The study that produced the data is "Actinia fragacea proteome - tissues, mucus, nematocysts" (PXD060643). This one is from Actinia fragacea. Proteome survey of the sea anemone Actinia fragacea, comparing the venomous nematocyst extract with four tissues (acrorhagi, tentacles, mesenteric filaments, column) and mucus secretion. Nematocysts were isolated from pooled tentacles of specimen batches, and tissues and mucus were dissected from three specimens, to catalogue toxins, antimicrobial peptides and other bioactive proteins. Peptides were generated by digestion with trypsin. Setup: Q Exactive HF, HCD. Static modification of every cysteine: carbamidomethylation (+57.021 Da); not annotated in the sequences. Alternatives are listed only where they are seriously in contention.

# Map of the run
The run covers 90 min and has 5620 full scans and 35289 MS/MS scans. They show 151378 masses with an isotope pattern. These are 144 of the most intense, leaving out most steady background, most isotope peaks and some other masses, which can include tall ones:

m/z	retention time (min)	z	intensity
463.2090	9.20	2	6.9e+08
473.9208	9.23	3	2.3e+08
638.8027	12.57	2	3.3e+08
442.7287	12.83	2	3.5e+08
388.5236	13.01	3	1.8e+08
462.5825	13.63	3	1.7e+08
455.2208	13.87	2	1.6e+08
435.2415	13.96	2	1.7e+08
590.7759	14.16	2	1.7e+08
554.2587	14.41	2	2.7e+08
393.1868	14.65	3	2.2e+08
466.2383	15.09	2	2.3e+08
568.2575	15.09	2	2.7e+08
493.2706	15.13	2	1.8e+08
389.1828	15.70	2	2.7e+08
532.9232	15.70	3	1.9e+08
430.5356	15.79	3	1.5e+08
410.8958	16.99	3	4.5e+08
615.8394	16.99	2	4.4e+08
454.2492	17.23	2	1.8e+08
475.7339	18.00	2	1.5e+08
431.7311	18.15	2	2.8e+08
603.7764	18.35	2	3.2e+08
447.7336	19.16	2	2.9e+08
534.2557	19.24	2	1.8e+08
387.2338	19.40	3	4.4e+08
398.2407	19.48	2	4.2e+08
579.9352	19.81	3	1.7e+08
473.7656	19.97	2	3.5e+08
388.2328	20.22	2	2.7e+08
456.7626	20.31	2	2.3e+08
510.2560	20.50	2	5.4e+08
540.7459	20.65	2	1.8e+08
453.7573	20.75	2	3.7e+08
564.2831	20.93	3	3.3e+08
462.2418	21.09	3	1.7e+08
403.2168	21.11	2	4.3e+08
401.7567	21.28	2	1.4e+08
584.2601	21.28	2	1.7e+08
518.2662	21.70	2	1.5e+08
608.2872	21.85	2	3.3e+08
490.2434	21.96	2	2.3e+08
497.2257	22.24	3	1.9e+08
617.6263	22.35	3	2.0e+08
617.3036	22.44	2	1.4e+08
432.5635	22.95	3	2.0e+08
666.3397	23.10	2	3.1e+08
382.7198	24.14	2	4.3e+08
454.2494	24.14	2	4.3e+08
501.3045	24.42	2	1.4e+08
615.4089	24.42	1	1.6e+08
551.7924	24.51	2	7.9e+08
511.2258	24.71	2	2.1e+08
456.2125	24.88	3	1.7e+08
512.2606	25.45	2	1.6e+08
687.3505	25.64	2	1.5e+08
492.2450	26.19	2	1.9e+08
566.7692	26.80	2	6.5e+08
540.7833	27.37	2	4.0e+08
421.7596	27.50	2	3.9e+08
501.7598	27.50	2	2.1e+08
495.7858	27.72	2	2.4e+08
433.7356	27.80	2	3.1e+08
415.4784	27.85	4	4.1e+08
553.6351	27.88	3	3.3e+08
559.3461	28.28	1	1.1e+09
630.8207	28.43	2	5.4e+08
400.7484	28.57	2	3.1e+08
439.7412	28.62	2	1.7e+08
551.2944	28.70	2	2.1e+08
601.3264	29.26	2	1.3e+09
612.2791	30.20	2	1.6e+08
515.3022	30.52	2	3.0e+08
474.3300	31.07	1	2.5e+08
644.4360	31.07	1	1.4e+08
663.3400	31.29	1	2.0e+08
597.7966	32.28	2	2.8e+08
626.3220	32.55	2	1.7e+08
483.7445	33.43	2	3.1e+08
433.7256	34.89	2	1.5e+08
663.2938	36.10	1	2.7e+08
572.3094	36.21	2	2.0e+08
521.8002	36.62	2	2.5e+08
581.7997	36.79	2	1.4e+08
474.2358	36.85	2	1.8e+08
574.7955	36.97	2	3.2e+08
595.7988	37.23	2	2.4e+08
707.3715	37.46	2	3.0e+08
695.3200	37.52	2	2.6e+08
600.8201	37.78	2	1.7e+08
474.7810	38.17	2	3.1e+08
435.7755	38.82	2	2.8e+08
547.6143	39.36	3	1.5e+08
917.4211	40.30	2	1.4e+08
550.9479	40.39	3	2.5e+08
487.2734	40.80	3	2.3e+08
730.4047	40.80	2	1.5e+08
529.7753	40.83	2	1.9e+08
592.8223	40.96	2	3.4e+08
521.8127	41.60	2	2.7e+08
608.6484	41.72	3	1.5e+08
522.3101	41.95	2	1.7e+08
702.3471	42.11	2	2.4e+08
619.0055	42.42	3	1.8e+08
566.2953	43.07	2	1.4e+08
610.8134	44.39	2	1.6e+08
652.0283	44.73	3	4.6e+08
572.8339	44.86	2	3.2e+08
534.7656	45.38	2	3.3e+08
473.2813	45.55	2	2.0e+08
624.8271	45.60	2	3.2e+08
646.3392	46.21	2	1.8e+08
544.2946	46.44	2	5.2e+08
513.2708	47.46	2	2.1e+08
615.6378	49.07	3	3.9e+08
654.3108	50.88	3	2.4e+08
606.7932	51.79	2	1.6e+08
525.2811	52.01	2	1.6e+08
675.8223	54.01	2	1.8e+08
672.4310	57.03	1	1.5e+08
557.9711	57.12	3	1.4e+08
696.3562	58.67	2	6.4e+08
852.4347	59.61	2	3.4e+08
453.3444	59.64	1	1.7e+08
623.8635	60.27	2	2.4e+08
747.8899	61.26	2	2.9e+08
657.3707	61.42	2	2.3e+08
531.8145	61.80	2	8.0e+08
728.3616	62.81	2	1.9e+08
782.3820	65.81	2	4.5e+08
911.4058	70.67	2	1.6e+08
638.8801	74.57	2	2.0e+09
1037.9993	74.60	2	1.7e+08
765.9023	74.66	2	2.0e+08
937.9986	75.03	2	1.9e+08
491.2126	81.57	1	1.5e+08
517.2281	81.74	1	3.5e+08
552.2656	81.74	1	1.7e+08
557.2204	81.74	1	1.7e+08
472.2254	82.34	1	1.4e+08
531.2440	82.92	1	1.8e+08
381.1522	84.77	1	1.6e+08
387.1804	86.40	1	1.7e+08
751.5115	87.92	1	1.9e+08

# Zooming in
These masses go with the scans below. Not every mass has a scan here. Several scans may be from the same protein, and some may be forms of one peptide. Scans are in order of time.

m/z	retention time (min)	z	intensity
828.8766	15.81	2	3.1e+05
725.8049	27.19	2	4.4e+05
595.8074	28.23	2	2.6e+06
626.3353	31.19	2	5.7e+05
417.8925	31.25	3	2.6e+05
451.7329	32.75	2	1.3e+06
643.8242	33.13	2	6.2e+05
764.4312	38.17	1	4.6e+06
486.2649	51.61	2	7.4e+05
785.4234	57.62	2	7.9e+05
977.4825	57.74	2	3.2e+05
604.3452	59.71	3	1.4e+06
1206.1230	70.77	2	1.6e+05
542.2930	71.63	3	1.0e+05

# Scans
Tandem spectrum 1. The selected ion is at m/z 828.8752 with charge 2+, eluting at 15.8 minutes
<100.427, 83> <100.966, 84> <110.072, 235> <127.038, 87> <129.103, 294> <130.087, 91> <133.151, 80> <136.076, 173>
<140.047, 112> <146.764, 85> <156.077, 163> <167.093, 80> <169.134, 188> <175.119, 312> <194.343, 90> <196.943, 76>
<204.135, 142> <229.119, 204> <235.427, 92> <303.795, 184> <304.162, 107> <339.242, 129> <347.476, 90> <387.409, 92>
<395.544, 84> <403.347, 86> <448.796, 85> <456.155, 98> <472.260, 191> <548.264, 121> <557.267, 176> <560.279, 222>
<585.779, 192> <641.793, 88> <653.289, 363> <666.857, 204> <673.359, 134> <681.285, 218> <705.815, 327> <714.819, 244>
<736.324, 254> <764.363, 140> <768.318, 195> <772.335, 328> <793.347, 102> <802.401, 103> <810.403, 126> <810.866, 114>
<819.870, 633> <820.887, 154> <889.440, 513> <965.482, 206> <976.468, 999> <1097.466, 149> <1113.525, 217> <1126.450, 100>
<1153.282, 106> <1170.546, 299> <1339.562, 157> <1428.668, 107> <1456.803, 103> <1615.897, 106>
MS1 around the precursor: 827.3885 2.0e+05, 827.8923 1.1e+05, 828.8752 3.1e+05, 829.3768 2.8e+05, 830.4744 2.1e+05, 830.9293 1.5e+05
Suggested sequence: LDEEGHSSELQQER (secure, 99%)
Identified fragments:
110.072,immonium H
175.119,y1
229.119,b2
304.162,y2
548.264,y9-18^2
557.267,y9^2
560.279,y4
585.779,y10^2
641.793,y11-17^2
653.289,a6
673.359,y5
681.285,b6
705.815,y12-18^2
714.819,y12^2
768.318,b7
772.335,y13^2
802.401,y6
819.870,prec-18^2
889.440,y7
976.468,y8
1097.466,b10
1113.525,y9
1170.546,y10

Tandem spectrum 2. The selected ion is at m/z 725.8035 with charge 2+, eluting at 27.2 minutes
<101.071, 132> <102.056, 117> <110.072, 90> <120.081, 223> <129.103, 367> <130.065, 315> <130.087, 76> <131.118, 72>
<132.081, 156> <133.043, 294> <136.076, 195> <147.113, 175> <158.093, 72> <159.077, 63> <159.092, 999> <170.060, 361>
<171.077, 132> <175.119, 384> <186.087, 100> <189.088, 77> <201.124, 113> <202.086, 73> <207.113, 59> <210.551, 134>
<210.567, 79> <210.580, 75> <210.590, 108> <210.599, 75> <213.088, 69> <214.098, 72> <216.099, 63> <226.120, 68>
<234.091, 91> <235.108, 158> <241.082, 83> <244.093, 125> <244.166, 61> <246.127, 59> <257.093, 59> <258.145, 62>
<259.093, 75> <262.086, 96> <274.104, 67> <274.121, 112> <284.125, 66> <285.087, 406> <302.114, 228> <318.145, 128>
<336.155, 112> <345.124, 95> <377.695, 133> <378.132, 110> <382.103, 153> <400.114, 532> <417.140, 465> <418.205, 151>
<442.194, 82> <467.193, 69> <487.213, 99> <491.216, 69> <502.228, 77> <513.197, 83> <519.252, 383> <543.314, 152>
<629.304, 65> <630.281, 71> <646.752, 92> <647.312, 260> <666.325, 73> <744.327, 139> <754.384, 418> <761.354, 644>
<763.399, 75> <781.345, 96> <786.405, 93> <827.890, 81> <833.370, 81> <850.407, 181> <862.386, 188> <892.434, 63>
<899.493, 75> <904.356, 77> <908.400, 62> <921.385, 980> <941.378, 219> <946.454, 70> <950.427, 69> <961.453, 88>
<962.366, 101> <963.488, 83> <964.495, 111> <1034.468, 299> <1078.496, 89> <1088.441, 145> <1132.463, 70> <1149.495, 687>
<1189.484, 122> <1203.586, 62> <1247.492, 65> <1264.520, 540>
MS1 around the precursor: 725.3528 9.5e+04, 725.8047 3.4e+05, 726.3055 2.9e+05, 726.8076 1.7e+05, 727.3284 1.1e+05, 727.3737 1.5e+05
Suggested sequence: WDDLCNQTNER (secure, 99%)
Identified fragments:
101.071,immonium Q
102.056,immonium E
133.043,immonium C(cam)
158.093,y1-17
159.092,immonium W
175.119,y1
216.099,int. TN
244.093,int. NE
274.121,a2
302.114,b2
417.140,b3
418.205,y3
502.228,y4-17
519.252,y4
629.304,y5-18
630.281,y5-17
647.312,y5
744.327,y6-17
761.354,y6
904.356,y7-17
921.385,y7
1034.468,y8
1132.463,y9-17
1149.495,y9
1247.492,y10-17
1264.520,y10

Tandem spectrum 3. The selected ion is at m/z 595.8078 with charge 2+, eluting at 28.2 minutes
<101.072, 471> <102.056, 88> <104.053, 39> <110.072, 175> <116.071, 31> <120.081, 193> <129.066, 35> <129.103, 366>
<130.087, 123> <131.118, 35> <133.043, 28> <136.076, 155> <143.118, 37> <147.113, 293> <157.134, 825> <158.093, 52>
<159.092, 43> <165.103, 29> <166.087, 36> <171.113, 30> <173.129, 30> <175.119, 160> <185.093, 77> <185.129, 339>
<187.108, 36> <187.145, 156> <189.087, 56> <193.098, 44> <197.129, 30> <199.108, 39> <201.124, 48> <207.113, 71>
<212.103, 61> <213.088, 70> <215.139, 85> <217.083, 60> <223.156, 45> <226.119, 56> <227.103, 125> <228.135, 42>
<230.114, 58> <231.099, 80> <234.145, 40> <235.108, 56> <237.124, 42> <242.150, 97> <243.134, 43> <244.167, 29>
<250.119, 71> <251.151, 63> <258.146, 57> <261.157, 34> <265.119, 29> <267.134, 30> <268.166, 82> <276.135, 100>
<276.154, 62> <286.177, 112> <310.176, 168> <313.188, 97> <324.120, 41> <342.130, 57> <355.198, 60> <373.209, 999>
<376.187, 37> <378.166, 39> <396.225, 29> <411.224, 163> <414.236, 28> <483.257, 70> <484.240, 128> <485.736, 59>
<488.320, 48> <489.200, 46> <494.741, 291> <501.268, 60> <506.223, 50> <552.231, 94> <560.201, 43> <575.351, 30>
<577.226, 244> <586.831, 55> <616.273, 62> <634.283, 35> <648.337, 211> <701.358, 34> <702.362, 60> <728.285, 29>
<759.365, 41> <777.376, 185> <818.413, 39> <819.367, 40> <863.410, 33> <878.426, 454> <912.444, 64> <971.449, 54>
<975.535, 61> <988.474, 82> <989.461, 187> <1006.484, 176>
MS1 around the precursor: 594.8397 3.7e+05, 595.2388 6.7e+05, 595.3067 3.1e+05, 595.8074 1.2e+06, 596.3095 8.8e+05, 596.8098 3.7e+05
Suggested sequence: ALQTEFQPEK (secure, 99%)
Identified fragments:
101.072,immonium Q
102.056,immonium E
120.081,immonium F
129.103,y1-18
130.087,y1-17
147.113,y1
157.134,a2
185.129,b2
199.108,int. PE-28
212.103,int. QT-18
213.088,int. TE-18
226.119,int. QP
227.103,int. PE
230.114,int. QT
231.099,int. TE
242.150,int. LQ
258.146,y2-18
276.135,int. FQ
276.154,y2
313.188,b3
355.198,y3-18
373.209,y3
378.166,int. TEF
396.225,b4-18
414.236,b4
483.257,y4-18
484.240,y4-17
494.741,y8-18^2
501.268,y4
506.223,int. QTEF
648.337,y5
759.365,y6-18
777.376,y6
818.413,b7
878.426,y7
988.474,y8-18
989.461,y8-17
1006.484,y8

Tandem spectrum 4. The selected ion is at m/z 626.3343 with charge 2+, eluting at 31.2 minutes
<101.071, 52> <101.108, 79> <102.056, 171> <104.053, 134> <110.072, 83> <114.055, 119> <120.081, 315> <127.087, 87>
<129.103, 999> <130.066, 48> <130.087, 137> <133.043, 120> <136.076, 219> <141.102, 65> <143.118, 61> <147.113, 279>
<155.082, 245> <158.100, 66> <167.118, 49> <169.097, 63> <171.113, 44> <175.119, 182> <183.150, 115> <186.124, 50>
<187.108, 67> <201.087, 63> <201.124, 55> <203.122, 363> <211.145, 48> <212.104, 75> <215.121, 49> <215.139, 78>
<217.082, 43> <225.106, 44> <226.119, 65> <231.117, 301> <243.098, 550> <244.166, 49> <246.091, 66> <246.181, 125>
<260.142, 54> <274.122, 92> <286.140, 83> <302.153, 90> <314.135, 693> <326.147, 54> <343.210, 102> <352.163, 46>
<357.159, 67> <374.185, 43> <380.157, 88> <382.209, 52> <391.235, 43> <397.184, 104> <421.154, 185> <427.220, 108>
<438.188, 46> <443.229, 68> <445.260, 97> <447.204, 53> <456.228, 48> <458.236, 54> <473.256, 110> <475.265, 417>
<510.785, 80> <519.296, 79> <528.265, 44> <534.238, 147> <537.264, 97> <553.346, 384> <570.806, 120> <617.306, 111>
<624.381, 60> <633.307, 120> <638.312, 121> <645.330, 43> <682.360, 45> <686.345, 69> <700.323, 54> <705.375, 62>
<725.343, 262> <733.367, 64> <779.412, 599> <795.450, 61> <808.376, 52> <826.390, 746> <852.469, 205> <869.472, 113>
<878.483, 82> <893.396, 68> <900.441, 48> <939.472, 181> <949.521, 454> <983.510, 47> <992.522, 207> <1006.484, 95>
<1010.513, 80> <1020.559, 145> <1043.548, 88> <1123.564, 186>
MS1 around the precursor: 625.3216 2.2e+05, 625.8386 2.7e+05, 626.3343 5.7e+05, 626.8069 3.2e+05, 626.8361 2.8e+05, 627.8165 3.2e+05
Suggested sequence: KMNVPYCIVK (secure, 99%)
Identified fragments:
101.108,a1
104.053,immonium M
129.103,y1-18
130.087,y1-17
133.043,immonium C(cam)
136.076,immonium Y
147.113,y1
246.181,y2
260.142,b2
357.159,b3-17
374.185,b3
445.260,a4
447.204,b7^2
456.228,b4-17
473.256,b4
519.296,y4
682.360,y5
705.375,a6
733.367,b6
779.412,y6
878.483,y7
893.396,b7
992.522,y8
1006.484,b8
1123.564,y9

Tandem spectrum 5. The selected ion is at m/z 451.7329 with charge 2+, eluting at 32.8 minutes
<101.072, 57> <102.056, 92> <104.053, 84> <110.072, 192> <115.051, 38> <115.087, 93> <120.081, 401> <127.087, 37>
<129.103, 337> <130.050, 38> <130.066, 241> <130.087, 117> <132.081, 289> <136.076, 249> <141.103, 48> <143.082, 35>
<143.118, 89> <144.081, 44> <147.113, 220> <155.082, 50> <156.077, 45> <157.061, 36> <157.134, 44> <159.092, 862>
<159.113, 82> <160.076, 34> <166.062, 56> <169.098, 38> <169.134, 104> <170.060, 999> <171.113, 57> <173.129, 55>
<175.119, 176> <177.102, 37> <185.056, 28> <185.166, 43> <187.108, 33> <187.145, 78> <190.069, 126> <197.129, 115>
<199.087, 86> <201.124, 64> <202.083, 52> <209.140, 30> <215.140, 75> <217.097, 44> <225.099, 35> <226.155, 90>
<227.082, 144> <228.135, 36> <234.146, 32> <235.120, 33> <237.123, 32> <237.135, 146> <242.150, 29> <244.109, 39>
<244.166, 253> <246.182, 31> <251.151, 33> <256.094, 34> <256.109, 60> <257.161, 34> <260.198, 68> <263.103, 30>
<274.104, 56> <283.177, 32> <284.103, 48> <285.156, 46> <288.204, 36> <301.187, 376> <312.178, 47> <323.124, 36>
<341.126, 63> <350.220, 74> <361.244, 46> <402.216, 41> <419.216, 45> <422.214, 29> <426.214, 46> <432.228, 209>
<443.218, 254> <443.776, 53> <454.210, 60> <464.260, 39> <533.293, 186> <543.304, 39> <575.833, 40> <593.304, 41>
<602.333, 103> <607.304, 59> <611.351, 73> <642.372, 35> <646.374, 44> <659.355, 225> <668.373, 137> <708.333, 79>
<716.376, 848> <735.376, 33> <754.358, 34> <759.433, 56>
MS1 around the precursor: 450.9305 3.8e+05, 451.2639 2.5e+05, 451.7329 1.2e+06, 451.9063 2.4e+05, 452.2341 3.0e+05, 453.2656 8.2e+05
Suggested sequence: WGGGIMGPK (secure, 99%)
Identified fragments:
104.053,immonium M
129.103,y1-18
130.087,y1-17
147.113,y1
159.092,immonium W
226.155,y2-18
228.135,int. GGI
244.109,b2
244.166,y2
283.177,y3-18
285.156,int. GGGI
301.187,y3
432.228,y4
443.218,prec-17^2
602.333,y6
659.355,y7
716.376,y8

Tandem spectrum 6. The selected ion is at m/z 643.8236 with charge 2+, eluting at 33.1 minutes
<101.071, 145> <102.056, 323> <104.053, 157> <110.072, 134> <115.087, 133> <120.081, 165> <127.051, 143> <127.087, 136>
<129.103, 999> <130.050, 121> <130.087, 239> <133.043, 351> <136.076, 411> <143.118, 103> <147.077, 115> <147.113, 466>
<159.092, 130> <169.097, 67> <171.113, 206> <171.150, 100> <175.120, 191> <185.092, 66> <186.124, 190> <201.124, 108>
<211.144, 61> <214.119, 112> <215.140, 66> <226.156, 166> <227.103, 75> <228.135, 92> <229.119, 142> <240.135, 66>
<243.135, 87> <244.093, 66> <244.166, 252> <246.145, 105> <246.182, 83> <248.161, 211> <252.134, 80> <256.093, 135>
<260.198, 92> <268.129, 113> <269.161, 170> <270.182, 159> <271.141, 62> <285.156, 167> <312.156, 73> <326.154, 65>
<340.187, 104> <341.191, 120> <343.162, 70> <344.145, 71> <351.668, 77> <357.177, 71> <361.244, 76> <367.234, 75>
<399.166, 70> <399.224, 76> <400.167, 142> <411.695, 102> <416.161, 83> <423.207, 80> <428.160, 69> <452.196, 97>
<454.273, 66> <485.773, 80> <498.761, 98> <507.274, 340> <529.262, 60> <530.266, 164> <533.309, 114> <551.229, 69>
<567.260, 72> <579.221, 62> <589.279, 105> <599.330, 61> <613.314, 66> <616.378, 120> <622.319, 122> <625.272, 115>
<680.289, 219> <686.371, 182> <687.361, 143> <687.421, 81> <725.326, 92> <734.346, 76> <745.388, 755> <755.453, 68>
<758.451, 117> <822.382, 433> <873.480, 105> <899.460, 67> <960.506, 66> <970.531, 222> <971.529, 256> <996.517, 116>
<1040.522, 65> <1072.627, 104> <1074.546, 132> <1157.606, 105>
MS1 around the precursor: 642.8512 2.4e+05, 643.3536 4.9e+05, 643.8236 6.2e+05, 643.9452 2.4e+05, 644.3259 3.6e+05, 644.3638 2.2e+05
Suggested sequence: unassigned

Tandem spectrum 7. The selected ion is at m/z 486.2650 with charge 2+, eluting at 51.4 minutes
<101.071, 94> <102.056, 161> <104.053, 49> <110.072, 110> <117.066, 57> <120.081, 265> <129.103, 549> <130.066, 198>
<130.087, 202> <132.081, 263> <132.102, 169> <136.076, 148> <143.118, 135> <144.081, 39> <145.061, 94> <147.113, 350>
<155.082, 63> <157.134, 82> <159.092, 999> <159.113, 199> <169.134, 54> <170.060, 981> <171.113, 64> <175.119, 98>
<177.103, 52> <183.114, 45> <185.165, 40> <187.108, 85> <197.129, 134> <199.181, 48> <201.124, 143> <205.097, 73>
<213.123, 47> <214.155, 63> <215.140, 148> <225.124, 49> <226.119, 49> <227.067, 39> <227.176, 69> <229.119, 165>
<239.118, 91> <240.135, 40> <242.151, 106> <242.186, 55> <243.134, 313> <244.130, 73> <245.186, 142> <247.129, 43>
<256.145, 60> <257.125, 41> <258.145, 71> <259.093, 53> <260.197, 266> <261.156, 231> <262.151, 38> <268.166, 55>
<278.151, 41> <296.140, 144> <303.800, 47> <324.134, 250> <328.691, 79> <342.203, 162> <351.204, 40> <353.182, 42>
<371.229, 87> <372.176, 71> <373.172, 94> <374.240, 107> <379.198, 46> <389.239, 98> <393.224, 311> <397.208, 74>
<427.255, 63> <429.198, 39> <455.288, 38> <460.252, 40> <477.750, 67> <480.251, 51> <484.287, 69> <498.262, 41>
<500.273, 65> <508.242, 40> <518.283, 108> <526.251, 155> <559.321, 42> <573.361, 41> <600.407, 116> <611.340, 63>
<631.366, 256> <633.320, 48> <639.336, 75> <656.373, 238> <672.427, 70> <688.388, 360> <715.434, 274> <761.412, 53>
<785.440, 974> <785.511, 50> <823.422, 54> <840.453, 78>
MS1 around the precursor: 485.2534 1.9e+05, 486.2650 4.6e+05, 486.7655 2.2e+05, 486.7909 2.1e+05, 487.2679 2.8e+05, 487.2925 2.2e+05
Suggested sequence: WPGLEELK (secure, 99%)
Identified fragments:
102.056,immonium E
129.103,y1-18
130.087,y1-17
147.113,y1
159.092,immonium W
242.186,y2-18
256.145,a2
260.197,y2
268.166,int. PGL
371.229,y3-18
372.176,int. LEE
389.239,y3
393.224,y7^2
397.208,int. PGLE
429.198,int. GLEE
477.750,prec-17^2
500.273,y4-18
518.283,y4
526.251,int. PGLEE
631.366,y5
639.336,int. PGLEEL
688.388,y6
785.440,y7

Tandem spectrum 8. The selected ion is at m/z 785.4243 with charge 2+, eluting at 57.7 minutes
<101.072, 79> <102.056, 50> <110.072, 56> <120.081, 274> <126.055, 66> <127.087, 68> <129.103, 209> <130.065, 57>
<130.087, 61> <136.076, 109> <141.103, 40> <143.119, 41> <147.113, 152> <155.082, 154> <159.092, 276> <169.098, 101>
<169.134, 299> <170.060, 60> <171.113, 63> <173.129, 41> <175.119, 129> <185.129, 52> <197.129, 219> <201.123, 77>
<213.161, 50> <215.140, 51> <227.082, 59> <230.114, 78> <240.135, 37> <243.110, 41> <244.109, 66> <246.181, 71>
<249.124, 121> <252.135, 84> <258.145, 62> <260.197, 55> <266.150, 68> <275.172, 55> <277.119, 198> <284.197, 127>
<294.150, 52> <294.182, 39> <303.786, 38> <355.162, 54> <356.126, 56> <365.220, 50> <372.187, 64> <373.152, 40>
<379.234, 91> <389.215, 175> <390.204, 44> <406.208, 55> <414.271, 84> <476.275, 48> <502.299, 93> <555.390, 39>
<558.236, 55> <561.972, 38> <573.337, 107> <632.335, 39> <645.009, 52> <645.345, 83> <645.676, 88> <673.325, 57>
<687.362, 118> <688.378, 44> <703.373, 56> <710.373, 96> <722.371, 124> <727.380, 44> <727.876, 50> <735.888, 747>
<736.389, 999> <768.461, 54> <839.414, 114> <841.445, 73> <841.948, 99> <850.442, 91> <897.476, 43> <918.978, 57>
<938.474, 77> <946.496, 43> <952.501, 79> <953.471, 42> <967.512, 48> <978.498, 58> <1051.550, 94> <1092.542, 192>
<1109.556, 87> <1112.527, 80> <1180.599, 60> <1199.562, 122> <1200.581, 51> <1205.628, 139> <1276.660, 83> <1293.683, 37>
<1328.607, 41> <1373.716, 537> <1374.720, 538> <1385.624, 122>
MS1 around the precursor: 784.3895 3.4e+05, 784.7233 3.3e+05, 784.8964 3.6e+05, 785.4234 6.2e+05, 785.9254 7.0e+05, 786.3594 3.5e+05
Suggested sequence: VPPAINQFAQTLDR (secure, 99%)
Identified fragments:
101.072,immonium Q
120.081,immonium F
169.134,a2
175.119,y1
197.129,b2
266.150,int. PPA
294.182,b3
365.220,b4
379.234,int. PPAI
632.335,y5
687.362,y12^2
703.373,y6
727.380,y13-17^2
727.876,y13-17^2 M+1
735.888,y13^2
736.389,y13^2 M+1
850.442,y7
978.498,y8
1092.542,y9
1205.628,y10
1276.660,y11
1373.716,y12
1374.720,y12 M+1

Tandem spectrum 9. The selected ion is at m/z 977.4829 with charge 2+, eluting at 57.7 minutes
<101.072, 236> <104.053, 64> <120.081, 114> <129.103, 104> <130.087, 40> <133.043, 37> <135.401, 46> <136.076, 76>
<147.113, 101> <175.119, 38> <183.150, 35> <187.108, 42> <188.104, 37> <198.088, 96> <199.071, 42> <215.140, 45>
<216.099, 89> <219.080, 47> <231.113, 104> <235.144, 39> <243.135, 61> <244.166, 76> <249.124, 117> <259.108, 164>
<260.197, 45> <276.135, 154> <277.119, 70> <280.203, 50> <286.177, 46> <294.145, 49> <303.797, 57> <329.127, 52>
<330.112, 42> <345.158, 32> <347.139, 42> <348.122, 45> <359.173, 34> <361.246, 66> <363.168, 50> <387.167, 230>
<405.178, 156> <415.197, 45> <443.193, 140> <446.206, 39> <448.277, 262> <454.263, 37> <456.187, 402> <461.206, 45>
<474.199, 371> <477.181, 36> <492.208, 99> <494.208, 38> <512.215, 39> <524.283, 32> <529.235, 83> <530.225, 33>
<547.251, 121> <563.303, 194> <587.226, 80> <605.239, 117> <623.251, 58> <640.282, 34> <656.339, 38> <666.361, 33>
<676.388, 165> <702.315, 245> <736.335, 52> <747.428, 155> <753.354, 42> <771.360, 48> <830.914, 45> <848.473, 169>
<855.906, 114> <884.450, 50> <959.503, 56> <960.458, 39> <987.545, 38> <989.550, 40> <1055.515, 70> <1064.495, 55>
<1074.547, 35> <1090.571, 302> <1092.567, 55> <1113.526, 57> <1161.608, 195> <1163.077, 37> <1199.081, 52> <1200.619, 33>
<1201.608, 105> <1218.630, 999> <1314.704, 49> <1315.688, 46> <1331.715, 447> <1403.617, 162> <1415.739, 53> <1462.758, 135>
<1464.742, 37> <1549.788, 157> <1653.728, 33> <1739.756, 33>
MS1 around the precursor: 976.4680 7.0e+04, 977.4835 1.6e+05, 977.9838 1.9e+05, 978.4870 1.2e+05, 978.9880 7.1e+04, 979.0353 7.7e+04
Suggested sequence: EFQSMLGANQTALDSTIK (secure, 99%)
Identified fragments:
101.072,immonium Q
104.053,immonium M
120.081,immonium F
129.103,y1-18
130.087,y1-17
147.113,y1
188.104,int. QS-28
198.088,int. QS-18
215.140,int. TI
216.099,int. QS
219.080,int. SM
249.124,a2
259.108,b2-18
260.197,y2
276.135,int. FQ
277.119,b2
286.177,int. TAL
329.127,int. QSM-18
345.158,int. FQS-18
347.139,int. QSM
361.246,y3
363.168,int. FQS
387.167,b3-18
405.178,b3
448.277,y4
474.199,b4-18
492.208,b4
494.208,int. FQSM
563.303,y5
605.239,b5-18
623.251,b5
666.361,y13^2
676.388,y6
736.335,b6
747.428,y7
830.914,y16-17^2
848.473,y8
959.503,y9-17
1090.571,y10
1161.608,y11
1200.619,y12-18
1201.608,y12-17
1218.630,y12
1314.704,y13-17
1331.715,y13
1462.758,y14
1549.788,y15

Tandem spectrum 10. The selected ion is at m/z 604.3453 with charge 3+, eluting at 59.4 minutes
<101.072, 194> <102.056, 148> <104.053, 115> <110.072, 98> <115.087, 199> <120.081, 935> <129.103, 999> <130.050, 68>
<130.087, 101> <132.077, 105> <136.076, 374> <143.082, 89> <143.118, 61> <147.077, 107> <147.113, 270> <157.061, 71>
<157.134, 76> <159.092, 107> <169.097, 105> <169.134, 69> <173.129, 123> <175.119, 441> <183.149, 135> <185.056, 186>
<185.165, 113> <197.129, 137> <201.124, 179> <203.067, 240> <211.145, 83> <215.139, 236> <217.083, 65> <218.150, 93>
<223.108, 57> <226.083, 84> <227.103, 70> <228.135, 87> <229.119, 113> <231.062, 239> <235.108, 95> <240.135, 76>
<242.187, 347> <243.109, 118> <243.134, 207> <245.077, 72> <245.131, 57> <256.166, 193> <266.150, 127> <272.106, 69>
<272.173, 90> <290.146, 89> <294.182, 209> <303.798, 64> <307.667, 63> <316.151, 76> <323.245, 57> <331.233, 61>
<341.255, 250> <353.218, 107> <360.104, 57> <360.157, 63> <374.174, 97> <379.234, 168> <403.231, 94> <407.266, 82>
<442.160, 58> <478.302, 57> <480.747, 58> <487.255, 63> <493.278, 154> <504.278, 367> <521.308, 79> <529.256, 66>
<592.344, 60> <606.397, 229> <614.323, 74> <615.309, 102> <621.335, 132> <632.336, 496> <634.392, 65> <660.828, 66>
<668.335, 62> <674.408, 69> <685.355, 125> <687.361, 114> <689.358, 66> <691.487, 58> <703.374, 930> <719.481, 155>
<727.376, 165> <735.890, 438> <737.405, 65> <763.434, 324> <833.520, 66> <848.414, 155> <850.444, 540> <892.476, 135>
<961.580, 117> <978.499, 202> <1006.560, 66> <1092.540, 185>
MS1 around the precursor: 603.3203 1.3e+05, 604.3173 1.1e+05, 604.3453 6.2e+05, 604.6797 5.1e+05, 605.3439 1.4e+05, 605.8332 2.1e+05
Compared with scan 8, the neutral mass is about 241.18 Da heavier. Recurring here: that scan's y1, y5, y6, y7, y8, y9, y12^2 and y13^2. Moved by the same mass: that scan's b4 to 606.397 (b6 here).
Suggested sequence: LKVPPAINQFAQTLDR (secure, 99%)
Identified fragments:
101.072,immonium Q
120.081,immonium F
169.097,int. PA
169.134,int. VP-28
175.119,y1
197.129,int. VP
201.124,int. LD-28
211.145,b4-17^2
215.139,int. TL
228.135,int. IN
229.119,int. LD
242.187,b2
243.109,int. NQ
266.150,int. PPA
290.146,y2
294.182,int. VPP
307.667,y5-18^2
323.245,b3-18
341.255,b3
379.234,int. PPAI
403.231,y3
480.747,y8-18^2
487.255,y4-17
493.278,int. PPAIN
504.278,y4
606.397,b6
614.323,y5-18
615.309,y5-17
621.335,int. PPAINQ
632.336,y5
685.355,y6-18
687.361,y12^2
691.487,a7
703.374,y6
719.481,b7
727.376,y13-17^2
735.890,y13^2
833.520,b8
850.444,y7
961.580,b9
978.499,y8
1092.540,y9

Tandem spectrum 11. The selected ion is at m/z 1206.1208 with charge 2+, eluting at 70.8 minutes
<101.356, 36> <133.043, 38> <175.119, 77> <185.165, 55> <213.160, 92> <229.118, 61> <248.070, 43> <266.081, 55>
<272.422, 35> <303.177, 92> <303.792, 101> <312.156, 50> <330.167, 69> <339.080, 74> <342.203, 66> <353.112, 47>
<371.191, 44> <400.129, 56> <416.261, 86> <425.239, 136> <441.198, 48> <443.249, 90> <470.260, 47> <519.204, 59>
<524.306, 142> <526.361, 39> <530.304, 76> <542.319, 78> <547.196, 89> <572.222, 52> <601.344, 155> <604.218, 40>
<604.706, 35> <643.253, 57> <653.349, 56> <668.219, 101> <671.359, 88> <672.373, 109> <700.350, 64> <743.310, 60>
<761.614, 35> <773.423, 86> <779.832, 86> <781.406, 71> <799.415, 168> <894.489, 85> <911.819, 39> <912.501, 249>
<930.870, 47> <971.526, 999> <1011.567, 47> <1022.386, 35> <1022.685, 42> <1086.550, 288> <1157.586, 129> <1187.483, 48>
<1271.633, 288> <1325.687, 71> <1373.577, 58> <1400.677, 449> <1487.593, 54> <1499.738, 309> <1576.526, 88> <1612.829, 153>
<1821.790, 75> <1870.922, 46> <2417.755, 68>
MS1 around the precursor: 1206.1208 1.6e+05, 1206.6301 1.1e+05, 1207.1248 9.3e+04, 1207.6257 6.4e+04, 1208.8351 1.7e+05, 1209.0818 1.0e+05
Suggested sequence: IVETVEQLVENADPTTAANLQR (probable, 90%)
Identified fragments:
175.119,y1
185.165,a2
213.160,b2
229.118,int. VE
303.177,y2
312.156,int. VET-18
330.167,int. VET
342.203,b3
371.191,int. EQL
416.261,y3
425.239,b4-18
443.249,b4
470.260,int. VEQL
524.306,b5-18
530.304,y4
542.319,b5
601.344,y5
653.349,b6-18
671.359,b6
672.373,y6
773.423,y7
781.406,b7-18
799.415,b7
894.489,b8-18
912.501,b8
971.526,y9
1011.567,b9
1086.550,y10
1157.586,y11
1271.633,y12
1325.687,b12
1400.677,y13
1499.738,y14
1612.829,y15

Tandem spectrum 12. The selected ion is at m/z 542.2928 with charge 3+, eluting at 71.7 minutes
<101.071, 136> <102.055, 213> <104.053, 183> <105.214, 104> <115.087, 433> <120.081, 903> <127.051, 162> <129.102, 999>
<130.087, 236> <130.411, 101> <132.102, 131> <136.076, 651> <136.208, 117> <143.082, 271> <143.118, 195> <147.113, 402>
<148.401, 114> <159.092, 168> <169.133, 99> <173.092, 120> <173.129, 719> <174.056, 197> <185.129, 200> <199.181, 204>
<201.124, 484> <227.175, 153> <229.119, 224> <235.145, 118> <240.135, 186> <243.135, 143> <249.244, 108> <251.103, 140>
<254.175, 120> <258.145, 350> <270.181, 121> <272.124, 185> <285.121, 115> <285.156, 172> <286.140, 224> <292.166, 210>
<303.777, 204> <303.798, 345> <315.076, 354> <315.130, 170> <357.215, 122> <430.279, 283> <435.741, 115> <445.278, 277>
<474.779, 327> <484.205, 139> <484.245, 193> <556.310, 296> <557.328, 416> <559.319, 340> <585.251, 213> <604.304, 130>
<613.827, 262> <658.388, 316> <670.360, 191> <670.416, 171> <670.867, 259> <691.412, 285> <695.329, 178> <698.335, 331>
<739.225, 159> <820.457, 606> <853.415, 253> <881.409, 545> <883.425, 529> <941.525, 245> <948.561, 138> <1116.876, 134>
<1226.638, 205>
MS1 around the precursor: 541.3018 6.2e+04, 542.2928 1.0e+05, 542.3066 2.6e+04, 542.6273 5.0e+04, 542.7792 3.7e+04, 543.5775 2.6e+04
Suggested sequence: DGLIDYKEFVNALK (secure, 99%)
Identified fragments:
102.055,immonium E
120.081,immonium F
129.102,y1-18
130.087,y1-17
136.076,immonium Y
147.113,y1
258.145,a3
285.156,int. VNA
286.140,b3
445.278,y4
474.779,y8^2
556.310,y9^2
613.827,y10^2
670.360,y11^2
670.867,y11^2 M+1
691.412,y6
820.457,y7
948.561,y8
1226.638,y10

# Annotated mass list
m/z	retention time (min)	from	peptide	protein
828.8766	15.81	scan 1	LDEEGHSSELQQER	Nesprin-1-like (A0A6P8J3K3)
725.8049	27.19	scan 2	WDDLCNQTNER	Nesprin-1-like (A0A6P8J3K3)
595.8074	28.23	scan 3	ALQTEFQPEK	Nesprin-1-like (A0A6P8J3K3)
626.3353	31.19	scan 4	KMNVPYCIVK	60S ribosomal protein L7a (A0A6P8I3M9)
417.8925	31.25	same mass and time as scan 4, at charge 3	KMNVPYCIVK	60S ribosomal protein L7a (A0A6P8I3M9)
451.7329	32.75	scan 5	WGGGIMGPK	60S ribosomal protein L7a (A0A6P8I3M9)
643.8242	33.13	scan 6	unknown	-
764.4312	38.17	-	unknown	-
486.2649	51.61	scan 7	WPGLEELK	Nesprin-1-like (A0A6P8J3K3)
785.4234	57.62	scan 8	VPPAINQFAQTLDR	60S ribosomal protein L7a (A0A6P8I3M9)
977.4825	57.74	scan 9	EFQSMLGANQTALDSTIK	Nesprin-1-like (A0A6P8J3K3)
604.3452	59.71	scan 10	LKVPPAINQFAQTLDR	60S ribosomal protein L7a (A0A6P8I3M9)
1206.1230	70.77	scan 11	IVETVEQLVENADPTTAANLQR	Nesprin-1-like (A0A6P8J3K3)
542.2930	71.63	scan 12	DGLIDYKEFVNALK	Nesprin-1-like (A0A6P8J3K3)

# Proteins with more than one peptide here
- Scans 1, 2, 3, 7, 9, 11 and 12: 7 peptides of Nesprin-1-like (LOC116308019, A0A6P8J3K3, Actinia tenebrosa). These scans cover residues 11435-11448, 11561-11570, 11632-11639, 11825-11835, 12016-12037, 12219-12236 and 12743-12756 of its 13081 residues.
- Scans 4, 5, 8 and 10: 4 peptides of 60S ribosomal protein L7a (LOC116298215, A0A6P8I3M9, Actinia tenebrosa). These scans cover residues 74-89, 176-185 and 237-245 of its 263 residues.